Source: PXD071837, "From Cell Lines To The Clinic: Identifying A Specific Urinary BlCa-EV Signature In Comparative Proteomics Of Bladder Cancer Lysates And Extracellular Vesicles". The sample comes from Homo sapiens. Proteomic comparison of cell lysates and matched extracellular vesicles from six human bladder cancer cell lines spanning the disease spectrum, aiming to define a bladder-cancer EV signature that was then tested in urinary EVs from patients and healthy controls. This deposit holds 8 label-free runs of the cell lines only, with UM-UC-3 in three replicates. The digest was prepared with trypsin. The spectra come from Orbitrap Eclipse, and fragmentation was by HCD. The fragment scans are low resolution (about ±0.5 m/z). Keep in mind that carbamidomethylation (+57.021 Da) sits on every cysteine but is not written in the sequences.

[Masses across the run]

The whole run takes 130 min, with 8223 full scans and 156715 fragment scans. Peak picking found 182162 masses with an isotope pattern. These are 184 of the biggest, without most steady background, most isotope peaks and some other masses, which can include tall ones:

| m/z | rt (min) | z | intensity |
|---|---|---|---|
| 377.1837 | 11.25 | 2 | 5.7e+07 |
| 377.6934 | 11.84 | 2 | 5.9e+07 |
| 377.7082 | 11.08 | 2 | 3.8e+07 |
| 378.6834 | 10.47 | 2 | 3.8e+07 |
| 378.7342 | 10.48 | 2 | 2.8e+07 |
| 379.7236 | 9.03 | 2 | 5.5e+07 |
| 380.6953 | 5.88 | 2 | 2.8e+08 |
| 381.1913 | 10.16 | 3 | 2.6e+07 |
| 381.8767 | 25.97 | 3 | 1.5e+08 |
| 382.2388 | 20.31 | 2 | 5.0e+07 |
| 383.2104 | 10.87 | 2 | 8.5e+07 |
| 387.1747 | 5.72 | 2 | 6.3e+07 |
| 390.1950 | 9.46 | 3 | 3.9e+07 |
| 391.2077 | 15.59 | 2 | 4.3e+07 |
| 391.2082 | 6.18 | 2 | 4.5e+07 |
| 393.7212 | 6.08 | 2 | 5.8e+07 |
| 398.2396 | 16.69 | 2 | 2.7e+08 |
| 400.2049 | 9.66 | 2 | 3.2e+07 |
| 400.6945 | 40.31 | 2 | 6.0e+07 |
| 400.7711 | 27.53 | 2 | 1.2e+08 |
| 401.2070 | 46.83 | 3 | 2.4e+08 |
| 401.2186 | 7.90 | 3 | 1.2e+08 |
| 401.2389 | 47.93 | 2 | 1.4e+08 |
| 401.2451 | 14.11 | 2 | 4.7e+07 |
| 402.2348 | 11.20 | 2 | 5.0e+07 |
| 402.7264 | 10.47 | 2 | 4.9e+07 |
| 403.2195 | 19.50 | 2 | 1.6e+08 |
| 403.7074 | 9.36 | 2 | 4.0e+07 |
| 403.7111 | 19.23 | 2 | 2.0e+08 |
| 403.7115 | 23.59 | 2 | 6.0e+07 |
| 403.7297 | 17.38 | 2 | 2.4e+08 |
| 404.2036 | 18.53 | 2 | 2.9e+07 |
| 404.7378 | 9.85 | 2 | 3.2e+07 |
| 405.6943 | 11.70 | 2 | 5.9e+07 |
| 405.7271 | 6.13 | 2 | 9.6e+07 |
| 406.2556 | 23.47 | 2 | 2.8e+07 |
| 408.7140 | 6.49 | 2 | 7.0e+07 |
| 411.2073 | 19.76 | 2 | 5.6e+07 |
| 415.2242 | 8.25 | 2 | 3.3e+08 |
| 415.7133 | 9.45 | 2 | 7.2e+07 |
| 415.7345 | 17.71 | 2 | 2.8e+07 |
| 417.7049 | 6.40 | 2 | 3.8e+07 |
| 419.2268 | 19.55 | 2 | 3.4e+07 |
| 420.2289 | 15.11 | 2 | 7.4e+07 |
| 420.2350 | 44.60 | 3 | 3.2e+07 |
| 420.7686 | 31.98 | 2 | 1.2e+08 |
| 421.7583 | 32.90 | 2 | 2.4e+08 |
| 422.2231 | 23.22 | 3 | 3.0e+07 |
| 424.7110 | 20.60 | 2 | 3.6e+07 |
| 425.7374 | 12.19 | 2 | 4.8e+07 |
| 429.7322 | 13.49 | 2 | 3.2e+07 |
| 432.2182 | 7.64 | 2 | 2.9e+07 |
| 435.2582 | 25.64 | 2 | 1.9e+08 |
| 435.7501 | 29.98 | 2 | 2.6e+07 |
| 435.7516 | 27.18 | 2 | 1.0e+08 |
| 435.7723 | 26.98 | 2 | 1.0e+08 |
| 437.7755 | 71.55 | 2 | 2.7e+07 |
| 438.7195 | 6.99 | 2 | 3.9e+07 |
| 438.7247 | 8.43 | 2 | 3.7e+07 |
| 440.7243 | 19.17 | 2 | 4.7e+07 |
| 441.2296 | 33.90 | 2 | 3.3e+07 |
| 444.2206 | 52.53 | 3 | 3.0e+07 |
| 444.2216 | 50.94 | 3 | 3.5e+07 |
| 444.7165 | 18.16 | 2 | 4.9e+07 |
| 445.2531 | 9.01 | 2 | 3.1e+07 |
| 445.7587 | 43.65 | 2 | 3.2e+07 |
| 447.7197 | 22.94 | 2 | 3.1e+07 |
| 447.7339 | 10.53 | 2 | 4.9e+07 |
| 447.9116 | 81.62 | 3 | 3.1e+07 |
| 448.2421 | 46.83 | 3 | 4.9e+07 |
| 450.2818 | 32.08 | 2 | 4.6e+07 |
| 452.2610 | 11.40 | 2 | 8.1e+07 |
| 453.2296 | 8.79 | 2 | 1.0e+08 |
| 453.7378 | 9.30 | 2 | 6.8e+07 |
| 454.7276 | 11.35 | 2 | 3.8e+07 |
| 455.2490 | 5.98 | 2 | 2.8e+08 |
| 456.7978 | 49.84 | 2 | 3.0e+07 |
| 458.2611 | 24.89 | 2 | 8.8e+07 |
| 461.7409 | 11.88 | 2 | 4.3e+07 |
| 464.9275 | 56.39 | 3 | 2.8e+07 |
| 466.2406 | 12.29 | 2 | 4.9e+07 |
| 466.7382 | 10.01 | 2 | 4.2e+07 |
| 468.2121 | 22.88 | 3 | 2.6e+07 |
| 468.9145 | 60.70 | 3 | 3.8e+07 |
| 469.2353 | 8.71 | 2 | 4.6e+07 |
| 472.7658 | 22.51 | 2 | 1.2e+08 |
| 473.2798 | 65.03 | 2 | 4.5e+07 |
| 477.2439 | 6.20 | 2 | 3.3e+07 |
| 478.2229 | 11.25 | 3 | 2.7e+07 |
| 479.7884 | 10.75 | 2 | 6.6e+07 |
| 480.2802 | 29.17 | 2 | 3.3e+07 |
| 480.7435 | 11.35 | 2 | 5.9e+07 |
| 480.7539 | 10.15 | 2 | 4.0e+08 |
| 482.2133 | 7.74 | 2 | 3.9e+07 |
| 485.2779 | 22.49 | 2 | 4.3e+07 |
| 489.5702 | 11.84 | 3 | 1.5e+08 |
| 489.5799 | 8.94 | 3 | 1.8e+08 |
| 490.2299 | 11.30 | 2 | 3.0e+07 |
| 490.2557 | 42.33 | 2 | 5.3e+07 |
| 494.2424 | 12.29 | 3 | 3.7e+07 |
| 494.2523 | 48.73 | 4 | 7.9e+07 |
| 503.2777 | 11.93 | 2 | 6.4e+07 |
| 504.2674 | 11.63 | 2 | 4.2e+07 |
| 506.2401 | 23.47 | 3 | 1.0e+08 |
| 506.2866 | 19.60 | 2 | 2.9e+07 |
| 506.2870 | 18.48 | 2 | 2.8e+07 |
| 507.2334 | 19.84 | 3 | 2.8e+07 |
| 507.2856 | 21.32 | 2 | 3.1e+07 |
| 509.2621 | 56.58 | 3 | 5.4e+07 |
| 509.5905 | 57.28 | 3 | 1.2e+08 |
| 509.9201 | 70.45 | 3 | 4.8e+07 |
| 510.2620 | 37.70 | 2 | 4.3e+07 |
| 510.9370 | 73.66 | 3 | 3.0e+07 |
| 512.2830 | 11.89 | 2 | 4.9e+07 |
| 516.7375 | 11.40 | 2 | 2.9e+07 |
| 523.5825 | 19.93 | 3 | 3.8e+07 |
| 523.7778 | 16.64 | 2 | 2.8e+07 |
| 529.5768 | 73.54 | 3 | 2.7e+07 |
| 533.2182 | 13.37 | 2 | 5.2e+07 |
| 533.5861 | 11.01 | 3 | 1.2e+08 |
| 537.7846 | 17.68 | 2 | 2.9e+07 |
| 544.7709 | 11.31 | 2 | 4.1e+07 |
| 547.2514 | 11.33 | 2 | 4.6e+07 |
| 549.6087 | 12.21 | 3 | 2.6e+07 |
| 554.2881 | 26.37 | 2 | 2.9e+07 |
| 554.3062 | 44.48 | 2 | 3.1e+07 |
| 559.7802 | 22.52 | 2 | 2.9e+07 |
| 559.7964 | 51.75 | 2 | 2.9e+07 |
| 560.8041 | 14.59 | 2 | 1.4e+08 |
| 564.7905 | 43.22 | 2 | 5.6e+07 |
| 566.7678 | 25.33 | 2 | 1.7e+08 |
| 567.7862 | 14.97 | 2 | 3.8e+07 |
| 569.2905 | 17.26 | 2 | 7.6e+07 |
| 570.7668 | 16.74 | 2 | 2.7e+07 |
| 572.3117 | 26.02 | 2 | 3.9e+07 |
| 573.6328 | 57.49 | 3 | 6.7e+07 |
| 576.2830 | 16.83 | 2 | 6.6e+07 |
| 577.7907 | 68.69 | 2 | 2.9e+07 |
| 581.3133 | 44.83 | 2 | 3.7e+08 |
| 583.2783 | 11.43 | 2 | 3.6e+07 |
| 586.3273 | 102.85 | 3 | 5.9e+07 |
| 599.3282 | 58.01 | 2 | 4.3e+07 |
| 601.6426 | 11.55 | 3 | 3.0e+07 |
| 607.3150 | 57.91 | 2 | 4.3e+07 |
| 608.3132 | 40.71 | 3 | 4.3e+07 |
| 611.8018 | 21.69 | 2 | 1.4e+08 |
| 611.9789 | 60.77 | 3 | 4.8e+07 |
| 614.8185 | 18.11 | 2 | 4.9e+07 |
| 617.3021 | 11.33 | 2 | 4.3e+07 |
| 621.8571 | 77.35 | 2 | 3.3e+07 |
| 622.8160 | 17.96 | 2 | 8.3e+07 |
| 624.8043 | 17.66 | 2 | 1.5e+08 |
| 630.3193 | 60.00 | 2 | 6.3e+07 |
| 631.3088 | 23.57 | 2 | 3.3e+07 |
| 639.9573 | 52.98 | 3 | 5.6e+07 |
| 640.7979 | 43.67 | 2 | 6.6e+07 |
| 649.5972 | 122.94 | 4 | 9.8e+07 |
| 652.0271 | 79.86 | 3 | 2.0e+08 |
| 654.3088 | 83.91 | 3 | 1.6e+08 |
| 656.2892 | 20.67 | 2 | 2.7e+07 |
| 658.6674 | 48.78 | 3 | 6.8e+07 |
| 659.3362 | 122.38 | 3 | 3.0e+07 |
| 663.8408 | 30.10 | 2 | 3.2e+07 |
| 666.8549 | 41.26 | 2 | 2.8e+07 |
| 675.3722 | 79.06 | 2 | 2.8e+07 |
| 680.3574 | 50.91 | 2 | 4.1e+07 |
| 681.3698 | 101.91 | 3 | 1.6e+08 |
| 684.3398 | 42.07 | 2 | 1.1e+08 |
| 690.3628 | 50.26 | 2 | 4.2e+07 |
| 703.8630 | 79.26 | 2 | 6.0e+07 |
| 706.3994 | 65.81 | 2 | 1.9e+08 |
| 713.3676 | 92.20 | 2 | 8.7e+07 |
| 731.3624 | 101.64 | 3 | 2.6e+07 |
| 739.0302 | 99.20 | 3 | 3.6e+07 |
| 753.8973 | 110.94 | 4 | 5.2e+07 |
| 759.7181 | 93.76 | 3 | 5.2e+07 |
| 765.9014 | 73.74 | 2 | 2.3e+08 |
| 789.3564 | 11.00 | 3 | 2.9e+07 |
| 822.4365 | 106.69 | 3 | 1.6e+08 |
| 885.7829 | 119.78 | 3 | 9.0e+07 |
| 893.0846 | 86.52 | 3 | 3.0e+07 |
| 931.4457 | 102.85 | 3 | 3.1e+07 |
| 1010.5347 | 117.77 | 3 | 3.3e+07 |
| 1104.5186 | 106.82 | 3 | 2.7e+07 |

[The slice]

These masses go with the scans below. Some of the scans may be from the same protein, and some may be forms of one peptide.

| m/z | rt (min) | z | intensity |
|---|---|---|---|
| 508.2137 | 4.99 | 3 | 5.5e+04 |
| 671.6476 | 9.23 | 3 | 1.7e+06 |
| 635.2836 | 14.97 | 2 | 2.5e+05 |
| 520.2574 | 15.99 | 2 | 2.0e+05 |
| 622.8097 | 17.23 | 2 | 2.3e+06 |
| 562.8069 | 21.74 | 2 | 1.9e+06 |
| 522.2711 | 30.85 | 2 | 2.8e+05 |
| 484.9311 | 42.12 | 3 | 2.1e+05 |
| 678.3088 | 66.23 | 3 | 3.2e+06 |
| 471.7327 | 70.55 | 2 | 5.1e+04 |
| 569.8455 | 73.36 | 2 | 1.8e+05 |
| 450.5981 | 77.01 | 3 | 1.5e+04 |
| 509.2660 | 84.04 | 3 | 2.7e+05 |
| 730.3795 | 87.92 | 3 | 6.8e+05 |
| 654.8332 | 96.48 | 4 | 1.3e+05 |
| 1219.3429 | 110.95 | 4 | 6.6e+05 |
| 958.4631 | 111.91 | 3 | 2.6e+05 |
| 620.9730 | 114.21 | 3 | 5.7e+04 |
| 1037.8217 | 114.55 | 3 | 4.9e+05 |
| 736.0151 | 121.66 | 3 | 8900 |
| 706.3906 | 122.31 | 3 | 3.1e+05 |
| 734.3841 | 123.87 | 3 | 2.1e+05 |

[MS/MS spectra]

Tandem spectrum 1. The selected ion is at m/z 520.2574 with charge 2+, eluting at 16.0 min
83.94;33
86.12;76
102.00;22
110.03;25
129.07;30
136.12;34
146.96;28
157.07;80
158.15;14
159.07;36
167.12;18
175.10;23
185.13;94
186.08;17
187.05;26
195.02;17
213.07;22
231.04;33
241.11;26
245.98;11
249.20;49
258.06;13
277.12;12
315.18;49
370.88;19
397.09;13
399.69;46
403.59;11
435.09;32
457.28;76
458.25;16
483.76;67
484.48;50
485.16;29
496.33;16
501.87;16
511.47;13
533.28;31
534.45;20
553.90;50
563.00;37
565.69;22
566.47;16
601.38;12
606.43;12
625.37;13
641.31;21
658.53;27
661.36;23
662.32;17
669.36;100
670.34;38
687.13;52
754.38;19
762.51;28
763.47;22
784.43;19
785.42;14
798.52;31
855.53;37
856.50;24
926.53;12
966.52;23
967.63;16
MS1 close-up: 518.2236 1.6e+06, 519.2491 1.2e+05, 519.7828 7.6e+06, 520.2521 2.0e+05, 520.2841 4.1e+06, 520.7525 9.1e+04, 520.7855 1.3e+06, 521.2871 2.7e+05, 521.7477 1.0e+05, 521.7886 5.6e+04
Likeliest peptide: no peptide assigned

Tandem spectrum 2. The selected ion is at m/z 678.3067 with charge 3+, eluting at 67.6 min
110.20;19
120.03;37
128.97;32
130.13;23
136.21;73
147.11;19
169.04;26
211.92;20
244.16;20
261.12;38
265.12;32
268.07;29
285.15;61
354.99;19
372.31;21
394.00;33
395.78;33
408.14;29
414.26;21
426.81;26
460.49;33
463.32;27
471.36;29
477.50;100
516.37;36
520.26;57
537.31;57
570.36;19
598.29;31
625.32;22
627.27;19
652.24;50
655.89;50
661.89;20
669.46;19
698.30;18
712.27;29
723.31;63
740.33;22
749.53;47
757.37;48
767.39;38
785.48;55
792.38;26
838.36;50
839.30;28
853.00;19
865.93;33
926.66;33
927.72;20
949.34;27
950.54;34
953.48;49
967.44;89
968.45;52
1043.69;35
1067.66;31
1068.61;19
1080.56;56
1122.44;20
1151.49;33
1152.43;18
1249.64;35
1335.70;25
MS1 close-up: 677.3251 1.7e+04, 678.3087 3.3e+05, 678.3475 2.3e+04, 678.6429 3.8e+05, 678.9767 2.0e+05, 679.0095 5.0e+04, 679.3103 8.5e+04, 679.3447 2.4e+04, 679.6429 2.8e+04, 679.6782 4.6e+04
Likeliest peptide: FHEFHSPALEDADFENK
Match probability: 99%
Protein: EH domain-containing protein 4 (EHD4, Q9H223)
Annotation: 110.20: immonium H | 120.03: immonium F | 147.11: y1 | 244.16: y2-NH3 | 261.12: y2 | 285.15: b2 | 414.26: b3 | 477.50: b8++ | 537.31: y4 | 598.29: b10++ | 652.24: y5 | 655.89: b11++ | 698.30: b5 | 723.31: y6 | 767.39: b6-H2O | 785.48: b6 | 838.36: y7 | 839.30: y7 isotope | 953.48: b8 | 967.44: y8 | 968.45: y8 isotope | 1080.56: y9 | 1151.49: y10 | 1152.43: y10 isotope | 1335.70: y12

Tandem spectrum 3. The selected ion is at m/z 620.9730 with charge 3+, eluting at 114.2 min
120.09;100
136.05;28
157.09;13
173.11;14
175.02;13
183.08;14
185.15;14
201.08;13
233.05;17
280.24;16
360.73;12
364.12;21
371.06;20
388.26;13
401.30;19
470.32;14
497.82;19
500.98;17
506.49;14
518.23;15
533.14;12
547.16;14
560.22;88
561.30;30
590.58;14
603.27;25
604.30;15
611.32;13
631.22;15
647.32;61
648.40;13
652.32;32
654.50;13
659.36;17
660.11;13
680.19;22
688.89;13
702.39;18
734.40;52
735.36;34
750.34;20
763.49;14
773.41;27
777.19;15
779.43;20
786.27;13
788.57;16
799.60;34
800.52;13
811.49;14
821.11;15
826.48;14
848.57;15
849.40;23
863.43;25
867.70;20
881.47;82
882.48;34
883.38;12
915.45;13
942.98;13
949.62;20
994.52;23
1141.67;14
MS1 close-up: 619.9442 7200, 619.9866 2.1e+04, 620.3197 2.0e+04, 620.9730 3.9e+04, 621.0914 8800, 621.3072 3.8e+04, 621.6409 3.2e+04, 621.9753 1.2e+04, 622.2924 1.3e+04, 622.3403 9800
Likeliest peptide: VSYPLCFIFSSPVGCK
Match probability: 99%
Protein: Glia maturation factor beta (GMFB, P60983) (or a close relative)
Annotation: 120.09: immonium F | 136.05: immonium Y | 364.12: y3 | 497.82: y9++ | 560.22: y5 or b5 | 647.32: y6 | 648.40: y6 isotope | 702.39: b6-H2O | 734.40: y7 | 863.43: y8-H2O | 881.47: y8 or y15++ | 994.52: y9 | 1141.67: y10

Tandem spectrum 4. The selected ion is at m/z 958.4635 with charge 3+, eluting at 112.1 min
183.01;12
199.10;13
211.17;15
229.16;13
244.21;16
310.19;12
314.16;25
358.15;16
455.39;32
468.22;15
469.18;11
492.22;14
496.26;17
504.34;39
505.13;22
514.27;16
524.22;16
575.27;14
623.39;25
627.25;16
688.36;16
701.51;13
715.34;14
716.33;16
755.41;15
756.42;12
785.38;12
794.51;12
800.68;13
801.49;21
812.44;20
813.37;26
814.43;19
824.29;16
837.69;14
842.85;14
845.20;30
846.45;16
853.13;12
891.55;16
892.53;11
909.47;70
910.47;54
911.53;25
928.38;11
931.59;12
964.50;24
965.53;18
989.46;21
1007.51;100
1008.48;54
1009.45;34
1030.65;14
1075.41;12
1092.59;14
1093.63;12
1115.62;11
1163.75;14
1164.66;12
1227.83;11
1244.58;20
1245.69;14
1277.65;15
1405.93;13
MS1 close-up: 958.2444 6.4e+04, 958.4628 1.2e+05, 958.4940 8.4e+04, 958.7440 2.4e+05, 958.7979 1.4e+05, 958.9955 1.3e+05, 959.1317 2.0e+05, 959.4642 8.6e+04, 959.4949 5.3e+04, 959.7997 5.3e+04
Likeliest peptide: EAEALLQSMGLTPESPIVPPPMS[+79.9663]PSSK
Match probability: 55%
Alternative assignments: EAEALLQSMGLTPESPIVPPPMSPSS[+79.9663]K 15%; EAEALLQSMGLTPESPIVPPPMSPS[+79.9663]SK 15%
Same sequence; the site is what is uncertain.
Protein: a variant or close relative of Cytoplasmic dynein 1 intermediate chain 2 (DYNC1I2, Q13409)
Annotation for the first candidate: 244.21: y5-H3PO4++ | 455.39: y9-H3PO4++ | 496.26: b5-H2O | 504.34: y9++ | 514.27: b5 | 627.25: b6 | 715.34: y7-H3PO4 | 716.33: y6 | 755.41: b7 | 812.44: y8-H3PO4 | 813.37: y7 | 909.47: y9-H3PO4 | 989.46: y9-H2O | 1007.51: y9 | 1008.48: y9 isotope | 1030.65: b10 | 1244.58: b12 | 1245.69: b12 isotope

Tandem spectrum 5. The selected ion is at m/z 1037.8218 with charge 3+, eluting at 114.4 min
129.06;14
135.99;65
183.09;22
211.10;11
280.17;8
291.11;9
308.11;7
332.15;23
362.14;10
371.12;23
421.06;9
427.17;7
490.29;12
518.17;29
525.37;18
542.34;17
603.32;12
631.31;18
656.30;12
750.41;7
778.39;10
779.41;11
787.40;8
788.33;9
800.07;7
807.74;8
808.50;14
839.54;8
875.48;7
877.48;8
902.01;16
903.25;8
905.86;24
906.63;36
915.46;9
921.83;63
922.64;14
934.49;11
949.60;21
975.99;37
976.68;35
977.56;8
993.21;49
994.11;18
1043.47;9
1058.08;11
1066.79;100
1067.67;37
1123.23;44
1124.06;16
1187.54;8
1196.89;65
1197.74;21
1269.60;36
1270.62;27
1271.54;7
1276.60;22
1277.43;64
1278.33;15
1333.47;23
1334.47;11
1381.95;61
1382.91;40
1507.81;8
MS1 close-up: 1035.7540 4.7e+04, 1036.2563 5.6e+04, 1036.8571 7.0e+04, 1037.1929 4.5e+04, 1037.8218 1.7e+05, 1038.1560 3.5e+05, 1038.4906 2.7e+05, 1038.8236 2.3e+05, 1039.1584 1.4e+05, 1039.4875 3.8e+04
Likeliest peptide: VSYPLCFIFSSPVGCKPEQQMMYAGSK
Match probability: 99%
Protein: Glia maturation factor beta (GMFB, P60983) (or a close relative)
Annotation: 129.06: y1-H2O | 135.99: immonium Y | 291.11: y3 | 332.15: b3-H2O | 362.14: y4 | 525.37: y5 | 542.34: b5-H2O | 656.30: y6 | 779.41: y13++ | 787.40: y7 | 807.74: y14++ | 839.54: a7 | 905.86: y16++ | 915.46: y8 | 921.83: b16++ or y24+++ | 949.60: y17++ | 975.99: y25+++ | 993.21: y18++ | 1043.47: y9 | 1066.79: y19++ | 1123.23: y20++ | 1187.54: y21-H2O++ | 1196.89: y21++ | 1269.60: y11 | 1270.62: y11 isotope | 1276.60: y22++ | 1333.47: y23++ | 1381.95: y24++

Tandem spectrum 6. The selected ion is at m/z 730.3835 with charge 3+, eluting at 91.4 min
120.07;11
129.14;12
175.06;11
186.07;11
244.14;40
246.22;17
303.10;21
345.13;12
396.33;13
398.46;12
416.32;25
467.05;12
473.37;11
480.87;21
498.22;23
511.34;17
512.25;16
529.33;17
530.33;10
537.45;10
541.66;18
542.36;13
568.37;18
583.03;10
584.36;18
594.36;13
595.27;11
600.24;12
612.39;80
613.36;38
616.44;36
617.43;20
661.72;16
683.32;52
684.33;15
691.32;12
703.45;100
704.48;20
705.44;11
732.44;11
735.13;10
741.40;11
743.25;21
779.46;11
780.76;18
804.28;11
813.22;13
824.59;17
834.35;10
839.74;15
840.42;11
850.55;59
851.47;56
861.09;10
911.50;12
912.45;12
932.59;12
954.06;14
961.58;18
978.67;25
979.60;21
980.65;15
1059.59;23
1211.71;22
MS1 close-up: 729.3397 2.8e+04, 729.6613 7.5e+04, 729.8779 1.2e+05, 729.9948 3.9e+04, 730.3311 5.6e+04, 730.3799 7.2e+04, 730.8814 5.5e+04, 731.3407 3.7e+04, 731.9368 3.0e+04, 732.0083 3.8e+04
Likeliest peptide: RLQITPDSNGEQFSSLIQR
Match probability: 99%
Protein: E3 ubiquitin-protein ligase NEDD4-like (NEDD4L, Q96PU5)
Annotation: 120.07: immonium F | 129.14: a1 | 175.06: y1 | 303.10: y2 | 416.32: y3 | 511.34: b4 | 529.33: y4 | 583.03: y10++ | 612.39: b5 | 613.36: b5 isotope | 616.44: y5 | 683.32: y12++ | 703.45: y6 | 704.48: y6 isotope | 735.13: b13-H2O++ | 824.59: b7 | 850.55: y7 | 911.50: b8 | 961.58: y8-NH3 | 978.67: y8 | 1211.71: b11

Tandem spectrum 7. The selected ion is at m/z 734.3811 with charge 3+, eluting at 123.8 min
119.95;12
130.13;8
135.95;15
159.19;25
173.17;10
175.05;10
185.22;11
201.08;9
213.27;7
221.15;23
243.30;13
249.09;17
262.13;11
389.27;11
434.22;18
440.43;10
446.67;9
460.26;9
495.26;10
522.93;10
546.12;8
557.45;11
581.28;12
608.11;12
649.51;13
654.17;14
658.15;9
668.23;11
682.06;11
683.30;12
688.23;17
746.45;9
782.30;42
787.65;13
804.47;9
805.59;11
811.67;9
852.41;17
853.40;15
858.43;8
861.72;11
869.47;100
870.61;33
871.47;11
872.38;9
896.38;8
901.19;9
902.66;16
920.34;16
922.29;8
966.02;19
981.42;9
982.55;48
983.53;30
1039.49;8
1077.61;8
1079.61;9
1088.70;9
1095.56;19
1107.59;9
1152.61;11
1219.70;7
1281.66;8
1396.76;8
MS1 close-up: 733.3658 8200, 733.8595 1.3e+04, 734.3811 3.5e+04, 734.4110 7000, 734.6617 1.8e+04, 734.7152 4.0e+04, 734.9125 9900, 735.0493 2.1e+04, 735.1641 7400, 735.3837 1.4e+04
Likeliest peptide: TFLGSSLVDWLISNSFTASR
Match probability: 99%
Protein: Pleckstrin-2 (PLEK2, Q9NYT0)
Annotation: 119.95: immonium F | 159.19: immonium W | 175.05: y1 | 221.15: a2 | 249.09: b2 | 262.13: y2 | 434.22: y4 | 581.28: y5 | 668.23: y6 | 782.30: y7 | 852.41: y8-NH3 | 869.47: y8 | 870.61: y8 isotope | 920.34: y17++ or b9 | 982.55: y9 | 983.53: y9 isotope | 1077.61: y10-H2O | 1095.56: y10 | 1219.70: b11 | 1281.66: y11 | 1396.76: y12

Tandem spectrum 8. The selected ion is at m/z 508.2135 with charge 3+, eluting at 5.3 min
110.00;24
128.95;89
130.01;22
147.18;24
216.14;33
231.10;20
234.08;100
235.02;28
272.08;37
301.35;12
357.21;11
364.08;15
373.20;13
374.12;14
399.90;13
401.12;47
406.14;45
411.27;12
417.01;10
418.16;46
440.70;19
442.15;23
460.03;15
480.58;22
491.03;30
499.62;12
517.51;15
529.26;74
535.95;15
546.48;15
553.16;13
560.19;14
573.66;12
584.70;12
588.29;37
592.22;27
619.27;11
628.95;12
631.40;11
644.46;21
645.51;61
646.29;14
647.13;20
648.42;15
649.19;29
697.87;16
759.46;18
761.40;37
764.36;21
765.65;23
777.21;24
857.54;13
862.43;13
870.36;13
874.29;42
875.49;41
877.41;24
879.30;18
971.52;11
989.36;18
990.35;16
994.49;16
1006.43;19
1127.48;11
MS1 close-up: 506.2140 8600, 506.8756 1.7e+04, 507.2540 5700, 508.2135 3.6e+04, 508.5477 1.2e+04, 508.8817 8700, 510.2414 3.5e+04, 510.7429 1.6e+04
Likeliest peptide: RDEQDDDDKGDSK
Match probability: 99%
Protein: Golgi phosphoprotein 3 (GOLPH3, Q9H4A6)
Annotation: 128.95: a1 or y1-H2O | 147.18: y1 | 234.08: y2 | 272.08: b2 | 373.20: a3 or b9+++ | 401.12: b3 | 406.14: y4 | 418.16: y11+++ | 529.26: b4 | 645.51: b11++ | 649.19: y6 | 764.36: y7 | 874.29: b7 | 879.30: y8 | 989.36: b8

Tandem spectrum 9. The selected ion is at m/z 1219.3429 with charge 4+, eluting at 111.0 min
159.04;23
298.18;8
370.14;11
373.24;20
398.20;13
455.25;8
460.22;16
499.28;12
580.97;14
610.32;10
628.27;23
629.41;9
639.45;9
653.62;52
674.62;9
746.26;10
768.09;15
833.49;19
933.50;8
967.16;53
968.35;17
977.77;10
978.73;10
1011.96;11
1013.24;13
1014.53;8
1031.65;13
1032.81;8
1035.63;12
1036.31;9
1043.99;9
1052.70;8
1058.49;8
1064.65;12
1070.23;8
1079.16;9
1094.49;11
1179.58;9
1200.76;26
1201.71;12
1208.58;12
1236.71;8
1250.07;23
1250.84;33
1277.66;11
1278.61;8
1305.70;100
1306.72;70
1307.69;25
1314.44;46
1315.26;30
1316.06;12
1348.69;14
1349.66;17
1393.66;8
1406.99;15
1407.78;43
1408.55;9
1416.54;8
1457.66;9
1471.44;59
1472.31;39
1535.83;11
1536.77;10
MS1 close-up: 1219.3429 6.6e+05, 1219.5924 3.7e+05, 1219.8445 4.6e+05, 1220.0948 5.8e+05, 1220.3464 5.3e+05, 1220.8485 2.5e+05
Likeliest peptide: no peptide assigned

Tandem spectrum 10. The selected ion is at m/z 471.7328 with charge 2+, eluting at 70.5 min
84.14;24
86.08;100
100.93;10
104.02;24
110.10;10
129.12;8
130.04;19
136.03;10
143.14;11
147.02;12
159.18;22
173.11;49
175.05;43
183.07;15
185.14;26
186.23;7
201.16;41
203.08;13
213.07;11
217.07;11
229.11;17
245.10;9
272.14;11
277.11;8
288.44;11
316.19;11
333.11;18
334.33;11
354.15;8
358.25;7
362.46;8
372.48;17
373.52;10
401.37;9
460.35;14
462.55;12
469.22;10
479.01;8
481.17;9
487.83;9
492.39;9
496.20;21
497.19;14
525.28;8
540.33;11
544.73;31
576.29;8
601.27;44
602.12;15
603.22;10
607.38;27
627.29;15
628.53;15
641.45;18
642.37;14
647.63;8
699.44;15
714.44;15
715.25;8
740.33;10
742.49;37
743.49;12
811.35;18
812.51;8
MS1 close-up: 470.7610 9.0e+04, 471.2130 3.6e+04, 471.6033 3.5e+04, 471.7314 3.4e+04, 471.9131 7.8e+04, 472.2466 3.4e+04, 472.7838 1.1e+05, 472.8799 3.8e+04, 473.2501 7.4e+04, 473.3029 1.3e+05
Likeliest peptide: MAIMYWK
Match probability: 95%
Protein: Mediator of RNA polymerase II transcription subunit 1 (MED1, Q15648)
Annotation: 86.08: immonium L/I | 129.12: y1-H2O | 130.04: y1-NH3 | 136.03: immonium Y | 147.02: y1 | 159.18: immonium W | 175.05: a2 | 185.14: b2-H2O | 203.08: b2 | 316.19: b3 | 333.11: y2 | 462.55: p-H2O++ | 479.01: y3-NH3 | 496.20: y3 | 627.29: y4 | 740.33: y5 | 811.35: y6 | 812.51: y6 isotope

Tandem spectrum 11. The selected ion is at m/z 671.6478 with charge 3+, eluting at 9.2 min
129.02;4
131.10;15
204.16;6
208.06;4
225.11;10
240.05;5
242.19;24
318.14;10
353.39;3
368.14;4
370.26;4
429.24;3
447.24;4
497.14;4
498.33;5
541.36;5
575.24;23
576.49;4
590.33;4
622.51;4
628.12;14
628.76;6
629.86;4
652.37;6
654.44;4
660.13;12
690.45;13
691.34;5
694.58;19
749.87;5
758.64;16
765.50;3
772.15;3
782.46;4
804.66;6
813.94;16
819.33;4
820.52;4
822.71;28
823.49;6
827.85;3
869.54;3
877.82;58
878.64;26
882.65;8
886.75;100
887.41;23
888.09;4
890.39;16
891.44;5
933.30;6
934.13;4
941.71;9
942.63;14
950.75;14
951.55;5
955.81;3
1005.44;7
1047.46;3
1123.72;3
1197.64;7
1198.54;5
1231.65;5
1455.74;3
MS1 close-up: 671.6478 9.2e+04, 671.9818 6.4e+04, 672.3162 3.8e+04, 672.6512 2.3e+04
Likeliest peptide: LQQQQRPEDAEDGAEGGGK
Match probability: 99%
Protein: RNA cytosine C(5)-methyltransferase NSUN2 (NSUN2, Q08J23)
Annotation: 129.02: y1-H2O | 131.10: y3++ | 204.16: y2 | 225.11: b2-NH3 | 242.19: b2 | 318.14: y4 | 370.26: b3 | 429.24: y5-H2O | 447.24: y5 | 498.33: b4 | 575.24: y7 | 628.12: y18-H2O+++ | 690.45: y8 | 691.34: y8 isotope | 694.58: y14++ | 758.64: y15++ | 765.50: b6-NH3 | 782.46: b6 | 819.33: y9 | 822.71: y16++ | 877.82: y17-H2O++ or y17-NH3++ | 886.75: y17++ | 890.39: y10 | 891.44: y10 isotope | 941.71: y18-H2O++ | 950.75: y18++ | 1005.44: y11 | 1231.65: y13

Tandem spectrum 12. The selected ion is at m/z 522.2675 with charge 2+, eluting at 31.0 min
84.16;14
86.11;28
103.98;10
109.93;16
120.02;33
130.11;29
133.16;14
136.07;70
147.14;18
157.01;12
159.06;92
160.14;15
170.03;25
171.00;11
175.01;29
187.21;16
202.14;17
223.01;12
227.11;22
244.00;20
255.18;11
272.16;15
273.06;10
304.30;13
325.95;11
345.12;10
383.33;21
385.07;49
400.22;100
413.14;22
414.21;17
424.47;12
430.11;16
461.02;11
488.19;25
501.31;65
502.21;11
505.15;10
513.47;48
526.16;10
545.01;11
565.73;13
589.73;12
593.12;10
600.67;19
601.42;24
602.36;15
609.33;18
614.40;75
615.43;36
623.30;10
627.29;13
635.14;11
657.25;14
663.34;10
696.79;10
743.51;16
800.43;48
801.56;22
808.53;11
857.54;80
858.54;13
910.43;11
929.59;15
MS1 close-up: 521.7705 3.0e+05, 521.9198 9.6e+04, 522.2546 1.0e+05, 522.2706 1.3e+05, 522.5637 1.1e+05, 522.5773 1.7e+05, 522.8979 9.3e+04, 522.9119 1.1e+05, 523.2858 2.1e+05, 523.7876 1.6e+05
Likeliest peptide: WGGELTPAGR
Match probability: 99%
Protein: Inositol hexakisphosphate and diphosphoinositol-pentakisphosphate kinase 2 (PPIP5K2, O43314) (or a close relative)
Annotation: 86.11: immonium L/I | 175.01: y1 | 244.00: b2 | 400.22: y4 | 430.11: b4 | 501.31: y5 | 502.21: y5 isotope | 513.47: p-H2O++ | 614.40: y6 | 615.43: y6 isotope | 743.51: y7 | 800.43: y8 | 801.56: y8 isotope | 857.54: y9 | 858.54: y9 isotope

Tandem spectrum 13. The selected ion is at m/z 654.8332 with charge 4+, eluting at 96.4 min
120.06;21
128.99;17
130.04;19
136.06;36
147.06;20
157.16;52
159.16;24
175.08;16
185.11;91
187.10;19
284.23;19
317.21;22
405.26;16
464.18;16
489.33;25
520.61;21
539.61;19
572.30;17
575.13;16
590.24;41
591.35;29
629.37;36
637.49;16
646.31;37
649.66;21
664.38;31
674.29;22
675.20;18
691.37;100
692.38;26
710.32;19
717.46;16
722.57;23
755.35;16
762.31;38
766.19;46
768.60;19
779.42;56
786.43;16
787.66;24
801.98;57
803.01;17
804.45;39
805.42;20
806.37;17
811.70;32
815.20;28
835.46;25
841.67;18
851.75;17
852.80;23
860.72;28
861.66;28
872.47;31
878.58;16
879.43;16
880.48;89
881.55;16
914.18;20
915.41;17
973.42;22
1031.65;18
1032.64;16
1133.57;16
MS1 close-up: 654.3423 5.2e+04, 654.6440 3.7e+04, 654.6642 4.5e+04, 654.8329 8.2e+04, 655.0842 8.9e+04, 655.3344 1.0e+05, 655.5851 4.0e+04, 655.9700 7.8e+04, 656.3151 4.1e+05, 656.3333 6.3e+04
Likeliest peptide: ALAPADLMEHHSGSQGPLLTTGDLGK
Match probability: 99%
Protein: Mediator of RNA polymerase II transcription subunit 1 (MED1, Q15648)
Annotation: 130.04: y1-NH3 | 147.06: y1 | 157.16: a2 | 159.16: y3++ | 185.11: b2 | 187.10: y2-NH3 | 317.21: y3 | 489.33: y5 | 572.30: y6-H2O | 590.24: y6 | 637.49: b12++ | 674.29: y7-NH3 | 691.37: y7 | 692.38: y7 isotope | 710.32: b21+++ | 786.43: y8-H2O | 801.98: b16++ | 804.45: y8 | 805.42: y8 isotope | 811.70: y24+++ | 852.80: y17++

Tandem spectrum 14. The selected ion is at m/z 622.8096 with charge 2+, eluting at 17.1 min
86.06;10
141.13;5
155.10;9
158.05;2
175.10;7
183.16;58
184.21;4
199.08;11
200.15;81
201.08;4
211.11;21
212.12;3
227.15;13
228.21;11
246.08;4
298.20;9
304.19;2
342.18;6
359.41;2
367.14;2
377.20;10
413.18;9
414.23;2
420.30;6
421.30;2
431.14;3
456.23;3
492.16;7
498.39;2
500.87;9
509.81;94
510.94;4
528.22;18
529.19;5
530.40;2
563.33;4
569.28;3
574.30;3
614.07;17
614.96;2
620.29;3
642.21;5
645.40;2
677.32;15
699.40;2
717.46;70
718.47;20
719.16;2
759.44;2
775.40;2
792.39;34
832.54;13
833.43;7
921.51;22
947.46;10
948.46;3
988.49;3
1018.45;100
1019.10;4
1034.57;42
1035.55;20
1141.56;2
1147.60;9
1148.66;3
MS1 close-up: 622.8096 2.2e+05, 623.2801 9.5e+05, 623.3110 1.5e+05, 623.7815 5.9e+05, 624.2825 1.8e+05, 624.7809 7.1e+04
Likeliest peptide: PLSDDPTVSASR
Match probability: 99%
Protein: Proteasome assembly chaperone 2 (PSMG2, Q969U7)
Annotation: 86.06: immonium L/I | 175.10: y1 | 183.16: a2 | 211.11: b2 | 298.20: b3 | 413.18: b4 | 414.23: b4 isotope | 420.30: y4 | 421.30: y4 isotope | 528.22: b5 | 529.19: b5 isotope | 574.30: y11++ | 614.07: p-H2O++ | 620.29: y6 | 699.40: y7-H2O | 717.46: y7 | 718.47: y7 isotope | 832.54: y8 | 833.43: y8 isotope | 947.46: y9 | 948.46: y9 isotope | 1034.57: y10 | 1035.55: y10 isotope | 1147.60: y11 | 1148.66: y11 isotope

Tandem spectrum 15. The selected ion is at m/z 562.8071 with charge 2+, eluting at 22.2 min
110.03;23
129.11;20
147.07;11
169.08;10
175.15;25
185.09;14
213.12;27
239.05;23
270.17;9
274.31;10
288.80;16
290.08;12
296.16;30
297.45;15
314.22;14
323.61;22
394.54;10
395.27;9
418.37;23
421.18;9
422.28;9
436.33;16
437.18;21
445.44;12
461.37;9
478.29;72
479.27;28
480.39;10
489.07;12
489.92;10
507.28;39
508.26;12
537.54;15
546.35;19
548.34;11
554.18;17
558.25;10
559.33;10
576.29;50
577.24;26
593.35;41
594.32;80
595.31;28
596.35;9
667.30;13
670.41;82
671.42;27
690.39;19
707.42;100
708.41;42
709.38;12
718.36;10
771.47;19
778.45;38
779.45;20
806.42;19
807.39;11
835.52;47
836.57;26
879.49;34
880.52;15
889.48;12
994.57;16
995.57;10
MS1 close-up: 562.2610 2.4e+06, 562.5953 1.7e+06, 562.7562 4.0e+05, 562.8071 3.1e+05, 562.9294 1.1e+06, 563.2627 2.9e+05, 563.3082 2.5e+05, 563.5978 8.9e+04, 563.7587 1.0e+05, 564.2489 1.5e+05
Likeliest peptide: APQQPGKEAAK
Match probability: 55%
Alternative assignments: LFRMASKDR at M+1 10%
The fragments do not clearly separate these candidates.
Protein: Msx2-interacting protein (SPEN, Q96T58), if the peptide is right
Annotation for the first candidate: 147.07: y1 | 169.08: b2 | 297.45: b3 | 418.37: y4 | 546.35: y5 | 554.18: p-H2O++ | 690.39: b7-NH3 | 707.42: b7 | 708.41: b7 isotope | 889.48: b9-H2O

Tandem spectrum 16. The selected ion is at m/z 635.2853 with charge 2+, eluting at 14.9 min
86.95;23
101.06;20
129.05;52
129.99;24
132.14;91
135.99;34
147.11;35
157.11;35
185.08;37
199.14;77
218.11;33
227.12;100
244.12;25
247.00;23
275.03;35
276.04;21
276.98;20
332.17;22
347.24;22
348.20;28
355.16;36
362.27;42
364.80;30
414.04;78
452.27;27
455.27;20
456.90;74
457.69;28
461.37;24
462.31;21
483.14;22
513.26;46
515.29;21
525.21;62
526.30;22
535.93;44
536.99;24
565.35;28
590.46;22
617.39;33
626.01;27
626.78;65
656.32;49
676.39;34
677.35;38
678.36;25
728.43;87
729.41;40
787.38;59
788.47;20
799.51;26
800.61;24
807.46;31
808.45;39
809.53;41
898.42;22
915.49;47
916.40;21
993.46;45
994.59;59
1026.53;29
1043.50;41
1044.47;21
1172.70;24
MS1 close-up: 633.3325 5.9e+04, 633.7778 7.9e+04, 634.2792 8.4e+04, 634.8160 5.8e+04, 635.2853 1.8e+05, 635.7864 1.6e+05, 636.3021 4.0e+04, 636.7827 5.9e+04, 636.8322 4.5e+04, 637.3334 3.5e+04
Compared with scan 5, the neutral mass is about 1841.89 Da lighter. Recurring here: that scan's y4, y5, y6, y7, y8 and y9.
Likeliest peptide: PEQQMMYAGSK
Match probability: 99%
Protein: Glia maturation factor beta (GMFB, P60983) (or a close relative)
Annotation: 129.05: y1-H2O | 135.99: immonium Y | 147.11: y1 | 199.14: a2 | 227.12: b2 | 355.16: b3 | 362.27: y4 | 455.27: a4 | 483.14: b4 | 525.21: y5 | 526.30: y5 isotope | 656.32: y6 | 787.38: y7 | 788.47: y7 isotope | 898.42: y8-NH3 | 915.49: y8 | 916.40: y8 isotope | 1026.53: y9-NH3 | 1043.50: y9 | 1044.47: y9 isotope

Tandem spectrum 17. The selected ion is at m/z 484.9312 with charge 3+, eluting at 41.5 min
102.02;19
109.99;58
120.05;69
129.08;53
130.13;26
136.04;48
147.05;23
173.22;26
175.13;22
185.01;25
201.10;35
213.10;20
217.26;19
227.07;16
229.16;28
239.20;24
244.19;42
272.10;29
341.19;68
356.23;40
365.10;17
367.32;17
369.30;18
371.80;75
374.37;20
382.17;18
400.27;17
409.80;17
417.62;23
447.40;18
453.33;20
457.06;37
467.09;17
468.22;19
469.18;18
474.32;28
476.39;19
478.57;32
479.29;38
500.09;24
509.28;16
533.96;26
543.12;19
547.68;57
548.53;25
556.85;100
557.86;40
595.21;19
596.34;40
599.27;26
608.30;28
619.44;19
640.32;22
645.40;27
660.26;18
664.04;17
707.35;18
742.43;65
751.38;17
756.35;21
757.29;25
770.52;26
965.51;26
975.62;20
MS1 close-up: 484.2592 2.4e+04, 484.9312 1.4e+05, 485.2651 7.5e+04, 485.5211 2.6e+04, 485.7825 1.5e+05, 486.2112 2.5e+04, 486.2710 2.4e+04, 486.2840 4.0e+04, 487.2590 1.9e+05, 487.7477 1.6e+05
Likeliest peptide: HTQIRPTMFPPK
Match probability: 99%
Protein: RNA cytosine C(5)-methyltransferase NSUN2 (NSUN2, Q08J23)
Annotation: 109.99: immonium H | 120.05: immonium F | 129.08: y1-H2O | 147.05: y1 | 227.07: y2-NH3 | 239.20: b2 | 244.19: y2 | 341.19: y3 | 367.32: b6++ or b3 | 371.80: b9+++ | 417.62: b7++ | 474.32: b8-H2O++ | 479.29: p-H2O+++ | 556.85: b9++ | 596.34: b10-H2O++ | 608.30: y10++ or a5 | 619.44: y5 | 965.51: b8

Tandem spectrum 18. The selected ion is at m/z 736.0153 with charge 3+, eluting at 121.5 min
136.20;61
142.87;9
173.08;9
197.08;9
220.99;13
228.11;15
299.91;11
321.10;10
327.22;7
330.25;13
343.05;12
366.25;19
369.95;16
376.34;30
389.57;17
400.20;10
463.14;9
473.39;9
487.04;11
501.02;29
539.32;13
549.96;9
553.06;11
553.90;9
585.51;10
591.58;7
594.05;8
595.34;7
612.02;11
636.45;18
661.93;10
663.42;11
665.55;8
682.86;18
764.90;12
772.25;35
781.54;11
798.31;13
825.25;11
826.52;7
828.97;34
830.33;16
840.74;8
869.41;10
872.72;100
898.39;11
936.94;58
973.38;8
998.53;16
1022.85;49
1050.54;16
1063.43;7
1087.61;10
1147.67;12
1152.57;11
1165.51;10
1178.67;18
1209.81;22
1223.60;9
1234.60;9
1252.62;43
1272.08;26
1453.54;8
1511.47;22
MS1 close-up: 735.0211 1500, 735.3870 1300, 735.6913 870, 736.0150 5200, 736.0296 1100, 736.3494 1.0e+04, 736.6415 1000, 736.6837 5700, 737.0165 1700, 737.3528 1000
Likeliest peptide: YGIESIYQAMTHFACLSSK
Match probability: 99%
Protein: Protein unc-13 homolog B (UNC13B, O14795)
Annotation: 136.20: immonium Y | 220.99: b2 | 321.10: y3 | 463.14: b4 | 553.06: y14+++ | 591.58: y10++ | 663.42: b6 | 665.55: y6 | 772.25: y13++ | 826.52: b7 | 828.97: y14++ | 872.72: y15++ | 936.94: y16++ | 1050.54: y9 | 1252.62: y11

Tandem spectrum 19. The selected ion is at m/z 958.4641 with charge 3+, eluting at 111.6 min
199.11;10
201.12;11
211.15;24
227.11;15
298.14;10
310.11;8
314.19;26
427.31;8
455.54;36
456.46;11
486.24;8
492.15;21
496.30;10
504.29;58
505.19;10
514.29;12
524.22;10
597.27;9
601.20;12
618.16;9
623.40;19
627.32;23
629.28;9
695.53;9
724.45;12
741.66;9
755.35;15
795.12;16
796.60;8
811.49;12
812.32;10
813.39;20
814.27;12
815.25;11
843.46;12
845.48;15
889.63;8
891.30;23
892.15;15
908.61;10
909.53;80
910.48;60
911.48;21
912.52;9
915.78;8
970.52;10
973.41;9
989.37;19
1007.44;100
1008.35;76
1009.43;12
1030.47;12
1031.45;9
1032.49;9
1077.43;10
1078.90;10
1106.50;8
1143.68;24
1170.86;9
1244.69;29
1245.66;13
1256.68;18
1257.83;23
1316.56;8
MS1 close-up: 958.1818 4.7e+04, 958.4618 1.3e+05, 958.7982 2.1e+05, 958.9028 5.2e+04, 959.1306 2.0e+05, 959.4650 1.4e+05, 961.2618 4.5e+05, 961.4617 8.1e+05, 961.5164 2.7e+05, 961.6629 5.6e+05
Likeliest peptide: EAEALLQSMGLTPESPIVPPPMS[+79.9663]PSSK
Match probability: 70%
Alternative assignments: EAEALLQSMGLTPESPIVPPPMSPSS[+79.9663]K 15%; EAEALLQSMGLTPESPIVPPPMSPS[+79.9663]SK 10%
Same sequence; the site is what is uncertain.
Protein: a variant or close relative of Cytoplasmic dynein 1 intermediate chain 2 (DYNC1I2, Q13409)
Annotation for the first candidate: 201.12: b2 | 455.54: y9-H3PO4++ or y8++ | 496.30: b5-H2O | 504.29: y9++ | 514.29: b5 | 627.32: b6 | 813.39: y7 | 814.27: y7 isotope | 909.53: y9-H3PO4 | 910.48: y8 | 911.48: y8 isotope | 1007.44: y9 | 1008.35: y9 isotope | 1030.47: b10 | 1031.45: b10 isotope | 1106.50: y10 | 1143.68: b11 | 1244.69: b12 | 1245.66: b12 isotope | 1316.56: y12

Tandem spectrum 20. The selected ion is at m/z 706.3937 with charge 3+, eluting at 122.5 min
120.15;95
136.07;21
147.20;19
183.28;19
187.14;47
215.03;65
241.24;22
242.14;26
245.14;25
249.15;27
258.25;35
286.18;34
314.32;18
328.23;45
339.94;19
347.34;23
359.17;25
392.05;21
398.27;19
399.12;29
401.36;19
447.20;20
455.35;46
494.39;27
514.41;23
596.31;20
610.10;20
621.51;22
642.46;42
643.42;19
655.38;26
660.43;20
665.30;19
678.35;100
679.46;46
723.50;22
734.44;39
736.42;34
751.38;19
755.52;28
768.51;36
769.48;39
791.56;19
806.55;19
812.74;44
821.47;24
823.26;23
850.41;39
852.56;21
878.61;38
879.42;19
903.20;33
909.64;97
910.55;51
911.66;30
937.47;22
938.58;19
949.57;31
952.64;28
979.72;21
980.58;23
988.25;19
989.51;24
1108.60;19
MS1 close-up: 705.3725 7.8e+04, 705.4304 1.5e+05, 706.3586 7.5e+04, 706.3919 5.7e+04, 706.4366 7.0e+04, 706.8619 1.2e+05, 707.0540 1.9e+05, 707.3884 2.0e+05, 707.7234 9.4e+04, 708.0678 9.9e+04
Likeliest peptide: WVLQQLIQETSLPSFVTK
Match probability: 99%
Protein: Protein prenyltransferase alpha subunit repeat-containing protein 1 (PTAR1, Q7Z6K3)
Annotation: 120.15: immonium F | 147.20: y1 | 258.25: a2 | 286.18: b2 | 339.94: y6++ | 347.34: y3 | 399.12: b3 | 494.39: y4 | 655.38: b5 | 660.43: y6-H2O | 678.35: y6 | 679.46: y6 isotope | 768.51: b6 | 791.56: y7 | 812.74: b14++ | 878.61: y8 | 879.42: y8 isotope | 1108.60: y10

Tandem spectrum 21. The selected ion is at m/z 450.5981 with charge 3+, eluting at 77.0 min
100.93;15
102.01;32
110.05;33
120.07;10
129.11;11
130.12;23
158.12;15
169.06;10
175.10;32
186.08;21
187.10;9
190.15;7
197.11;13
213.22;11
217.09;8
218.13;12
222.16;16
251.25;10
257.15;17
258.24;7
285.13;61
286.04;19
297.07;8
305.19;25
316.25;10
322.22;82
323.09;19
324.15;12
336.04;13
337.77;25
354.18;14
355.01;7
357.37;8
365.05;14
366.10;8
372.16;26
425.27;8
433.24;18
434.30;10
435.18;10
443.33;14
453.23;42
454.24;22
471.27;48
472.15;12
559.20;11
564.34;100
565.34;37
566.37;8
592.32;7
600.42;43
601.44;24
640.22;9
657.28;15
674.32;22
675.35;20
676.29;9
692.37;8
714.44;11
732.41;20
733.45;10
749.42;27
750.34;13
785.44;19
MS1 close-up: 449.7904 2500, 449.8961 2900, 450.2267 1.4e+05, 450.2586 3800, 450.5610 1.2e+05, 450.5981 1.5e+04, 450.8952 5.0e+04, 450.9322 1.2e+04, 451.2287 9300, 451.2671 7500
Likeliest peptide: KKVSLNTYTPAK
Match probability: 90%
Protein: Inositol hexakisphosphate and diphosphoinositol-pentakisphosphate kinase 2 (PPIP5K2, O43314)
Annotation: 129.11: y1-H2O or b2++ | 130.12: y1-NH3 | 218.13: y2 | 222.16: b4++ | 257.15: b2 | 297.07: y3-H2O | 336.04: b6++ | 425.27: b4-H2O | 443.33: b4

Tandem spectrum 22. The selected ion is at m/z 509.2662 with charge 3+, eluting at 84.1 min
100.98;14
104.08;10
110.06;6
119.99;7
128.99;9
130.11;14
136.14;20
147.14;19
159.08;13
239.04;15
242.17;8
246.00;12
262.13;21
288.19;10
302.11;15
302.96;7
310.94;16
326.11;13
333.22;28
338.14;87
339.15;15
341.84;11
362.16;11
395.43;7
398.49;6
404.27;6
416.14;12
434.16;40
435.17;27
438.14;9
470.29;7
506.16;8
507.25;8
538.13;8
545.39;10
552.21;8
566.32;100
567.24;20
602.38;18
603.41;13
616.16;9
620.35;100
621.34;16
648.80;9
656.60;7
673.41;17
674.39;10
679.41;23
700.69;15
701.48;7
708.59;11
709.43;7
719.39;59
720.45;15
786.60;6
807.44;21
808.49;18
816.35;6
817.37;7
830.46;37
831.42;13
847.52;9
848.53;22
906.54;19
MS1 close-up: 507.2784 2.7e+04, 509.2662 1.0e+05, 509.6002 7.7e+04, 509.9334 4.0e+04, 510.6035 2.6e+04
Likeliest peptide: THVPMLQVWTADK
Match probability: 99%
Protein: Nuclear cap-binding protein subunit 1 (NCBP1, Q09161)
Annotation: 104.08: immonium M | 110.06: immonium H | 119.99: b2++ | 130.11: y1-NH3 | 147.14: y1 | 159.08: immonium W | 239.04: b2 | 262.13: y2 | 333.22: y3 | 338.14: b3 | 395.43: b7-H2O++ | 404.27: b7++ | 434.16: y4 | 566.32: b5 | 567.24: b5 isotope | 620.35: y5 | 621.34: y5 isotope | 679.41: b6 | 719.39: y6 | 720.45: y6 isotope | 807.44: b7 | 830.46: y7-NH3 | 831.42: y7-NH3 isotope | 847.52: y7 | 906.54: b8

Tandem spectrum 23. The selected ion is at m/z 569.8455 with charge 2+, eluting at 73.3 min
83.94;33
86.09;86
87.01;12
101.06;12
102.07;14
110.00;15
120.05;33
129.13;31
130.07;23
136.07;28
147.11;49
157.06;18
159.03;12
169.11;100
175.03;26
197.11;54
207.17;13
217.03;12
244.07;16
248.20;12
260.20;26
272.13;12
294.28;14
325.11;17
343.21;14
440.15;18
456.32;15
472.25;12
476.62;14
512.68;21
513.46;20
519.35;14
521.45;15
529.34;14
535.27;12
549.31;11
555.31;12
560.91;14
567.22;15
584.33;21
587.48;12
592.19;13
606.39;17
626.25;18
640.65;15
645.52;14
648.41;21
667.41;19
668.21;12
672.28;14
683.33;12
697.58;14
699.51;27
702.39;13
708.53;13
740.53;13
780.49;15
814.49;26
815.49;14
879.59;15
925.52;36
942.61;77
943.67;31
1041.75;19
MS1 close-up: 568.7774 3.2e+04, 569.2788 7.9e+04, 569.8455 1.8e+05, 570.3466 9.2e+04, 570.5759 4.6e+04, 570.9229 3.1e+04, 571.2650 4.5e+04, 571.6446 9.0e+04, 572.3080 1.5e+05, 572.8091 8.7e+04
Likeliest peptide: PVQDLNIVLK
Match probability: 99%
Protein: Pseudouridylate synthase RPUSD2 (RPUSD2, Q8IZ73)
Annotation: 86.09: immonium L/I | 129.13: y1-H2O | 147.11: y1 | 169.11: a2 | 197.11: b2 | 260.20: y2 | 325.11: b3 | 440.15: b4 | 472.25: y4 or y8++ | 521.45: y9++ | 535.27: b5-H2O | 560.91: p-H2O++ | 667.41: b6 | 699.51: y6 | 780.49: b7 | 814.49: y7 | 815.49: y7 isotope | 879.59: b8 | 925.52: y8-NH3 | 942.61: y8 | 943.67: y8 isotope | 1041.75: y9

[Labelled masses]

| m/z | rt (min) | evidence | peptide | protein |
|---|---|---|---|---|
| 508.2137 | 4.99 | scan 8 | RDEQDDDDKGDSK | GOLPH3 |
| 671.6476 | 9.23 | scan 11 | LQQQQRPEDAEDGAEGGGK | NSUN2 |
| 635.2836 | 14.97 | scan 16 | PEQQMMYAGSK | GMFB (or a close relative) |
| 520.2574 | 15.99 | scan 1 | unknown | - |
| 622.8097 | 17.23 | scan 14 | PLSDDPTVSASR | PSMG2 |
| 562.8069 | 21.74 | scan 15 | APQQPGKEAAK (uncertain) | SPEN, if the peptide is right |
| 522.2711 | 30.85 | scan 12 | WGGELTPAGR | PPIP5K2 (or a close relative) |
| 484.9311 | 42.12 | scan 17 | HTQIRPTMFPPK | NSUN2 |
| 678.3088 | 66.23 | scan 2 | FHEFHSPALEDADFENK | EHD4 |
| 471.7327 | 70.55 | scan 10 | MAIMYWK | MED1 |
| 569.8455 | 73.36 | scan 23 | PVQDLNIVLK | RPUSD2 |
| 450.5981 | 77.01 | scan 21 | KKVSLNTYTPAK | PPIP5K2 |
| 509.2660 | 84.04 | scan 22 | THVPMLQVWTADK | NCBP1 |
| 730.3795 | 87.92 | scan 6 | RLQITPDSNGEQFSSLIQR | NEDD4L |
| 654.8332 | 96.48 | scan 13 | ALAPADLMEHHSGSQGPLLTTGDLGK | MED1 |
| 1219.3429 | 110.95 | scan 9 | unknown | - |
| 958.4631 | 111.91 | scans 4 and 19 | EAEALLQSMGLTPESPIVPPPMS[+79.9663]PSSK (site uncertain) | a variant or close relative of DYNC1I2 |
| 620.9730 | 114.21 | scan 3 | VSYPLCFIFSSPVGCK | GMFB (or a close relative) |
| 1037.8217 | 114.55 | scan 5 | VSYPLCFIFSSPVGCKPEQQMMYAGSK | GMFB (or a close relative) |
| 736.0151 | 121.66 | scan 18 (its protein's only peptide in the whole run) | YGIESIYQAMTHFACLSSK | UNC13B (rests on one peptide) |
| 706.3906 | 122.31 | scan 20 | WVLQQLIQETSLPSFVTK | PTAR1 |
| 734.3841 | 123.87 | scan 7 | TFLGSSLVDWLISNSFTASR | PLEK2 |

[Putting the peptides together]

- Scans 3, 5 and 16: 3 peptides of Glia maturation factor beta (GMFB, P60983). These scans cover residues 82-108 of its 142 residues. Each could also come from a close relative.
- Scans 10 and 13: 2 peptides of Mediator of RNA polymerase II transcription subunit 1 (MED1, Q15648). These scans cover residues 187-193 and 940-965 of its 1581 residues.
- Scans 11 and 17: 2 peptides of RNA cytosine C(5)-methyltransferase NSUN2 (NSUN2, Q08J23). These scans cover residues 10-28 and 385-396 of its 767 residues.
- Scans 12 and 21: 2 peptides of Inositol hexakisphosphate and diphosphoinositol-pentakisphosphate kinase 2 (PPIP5K2, O43314). These scans cover residues 511-520 and 1177-1188 of its 1243 residues. 1 of the peptides could also come from a close relative.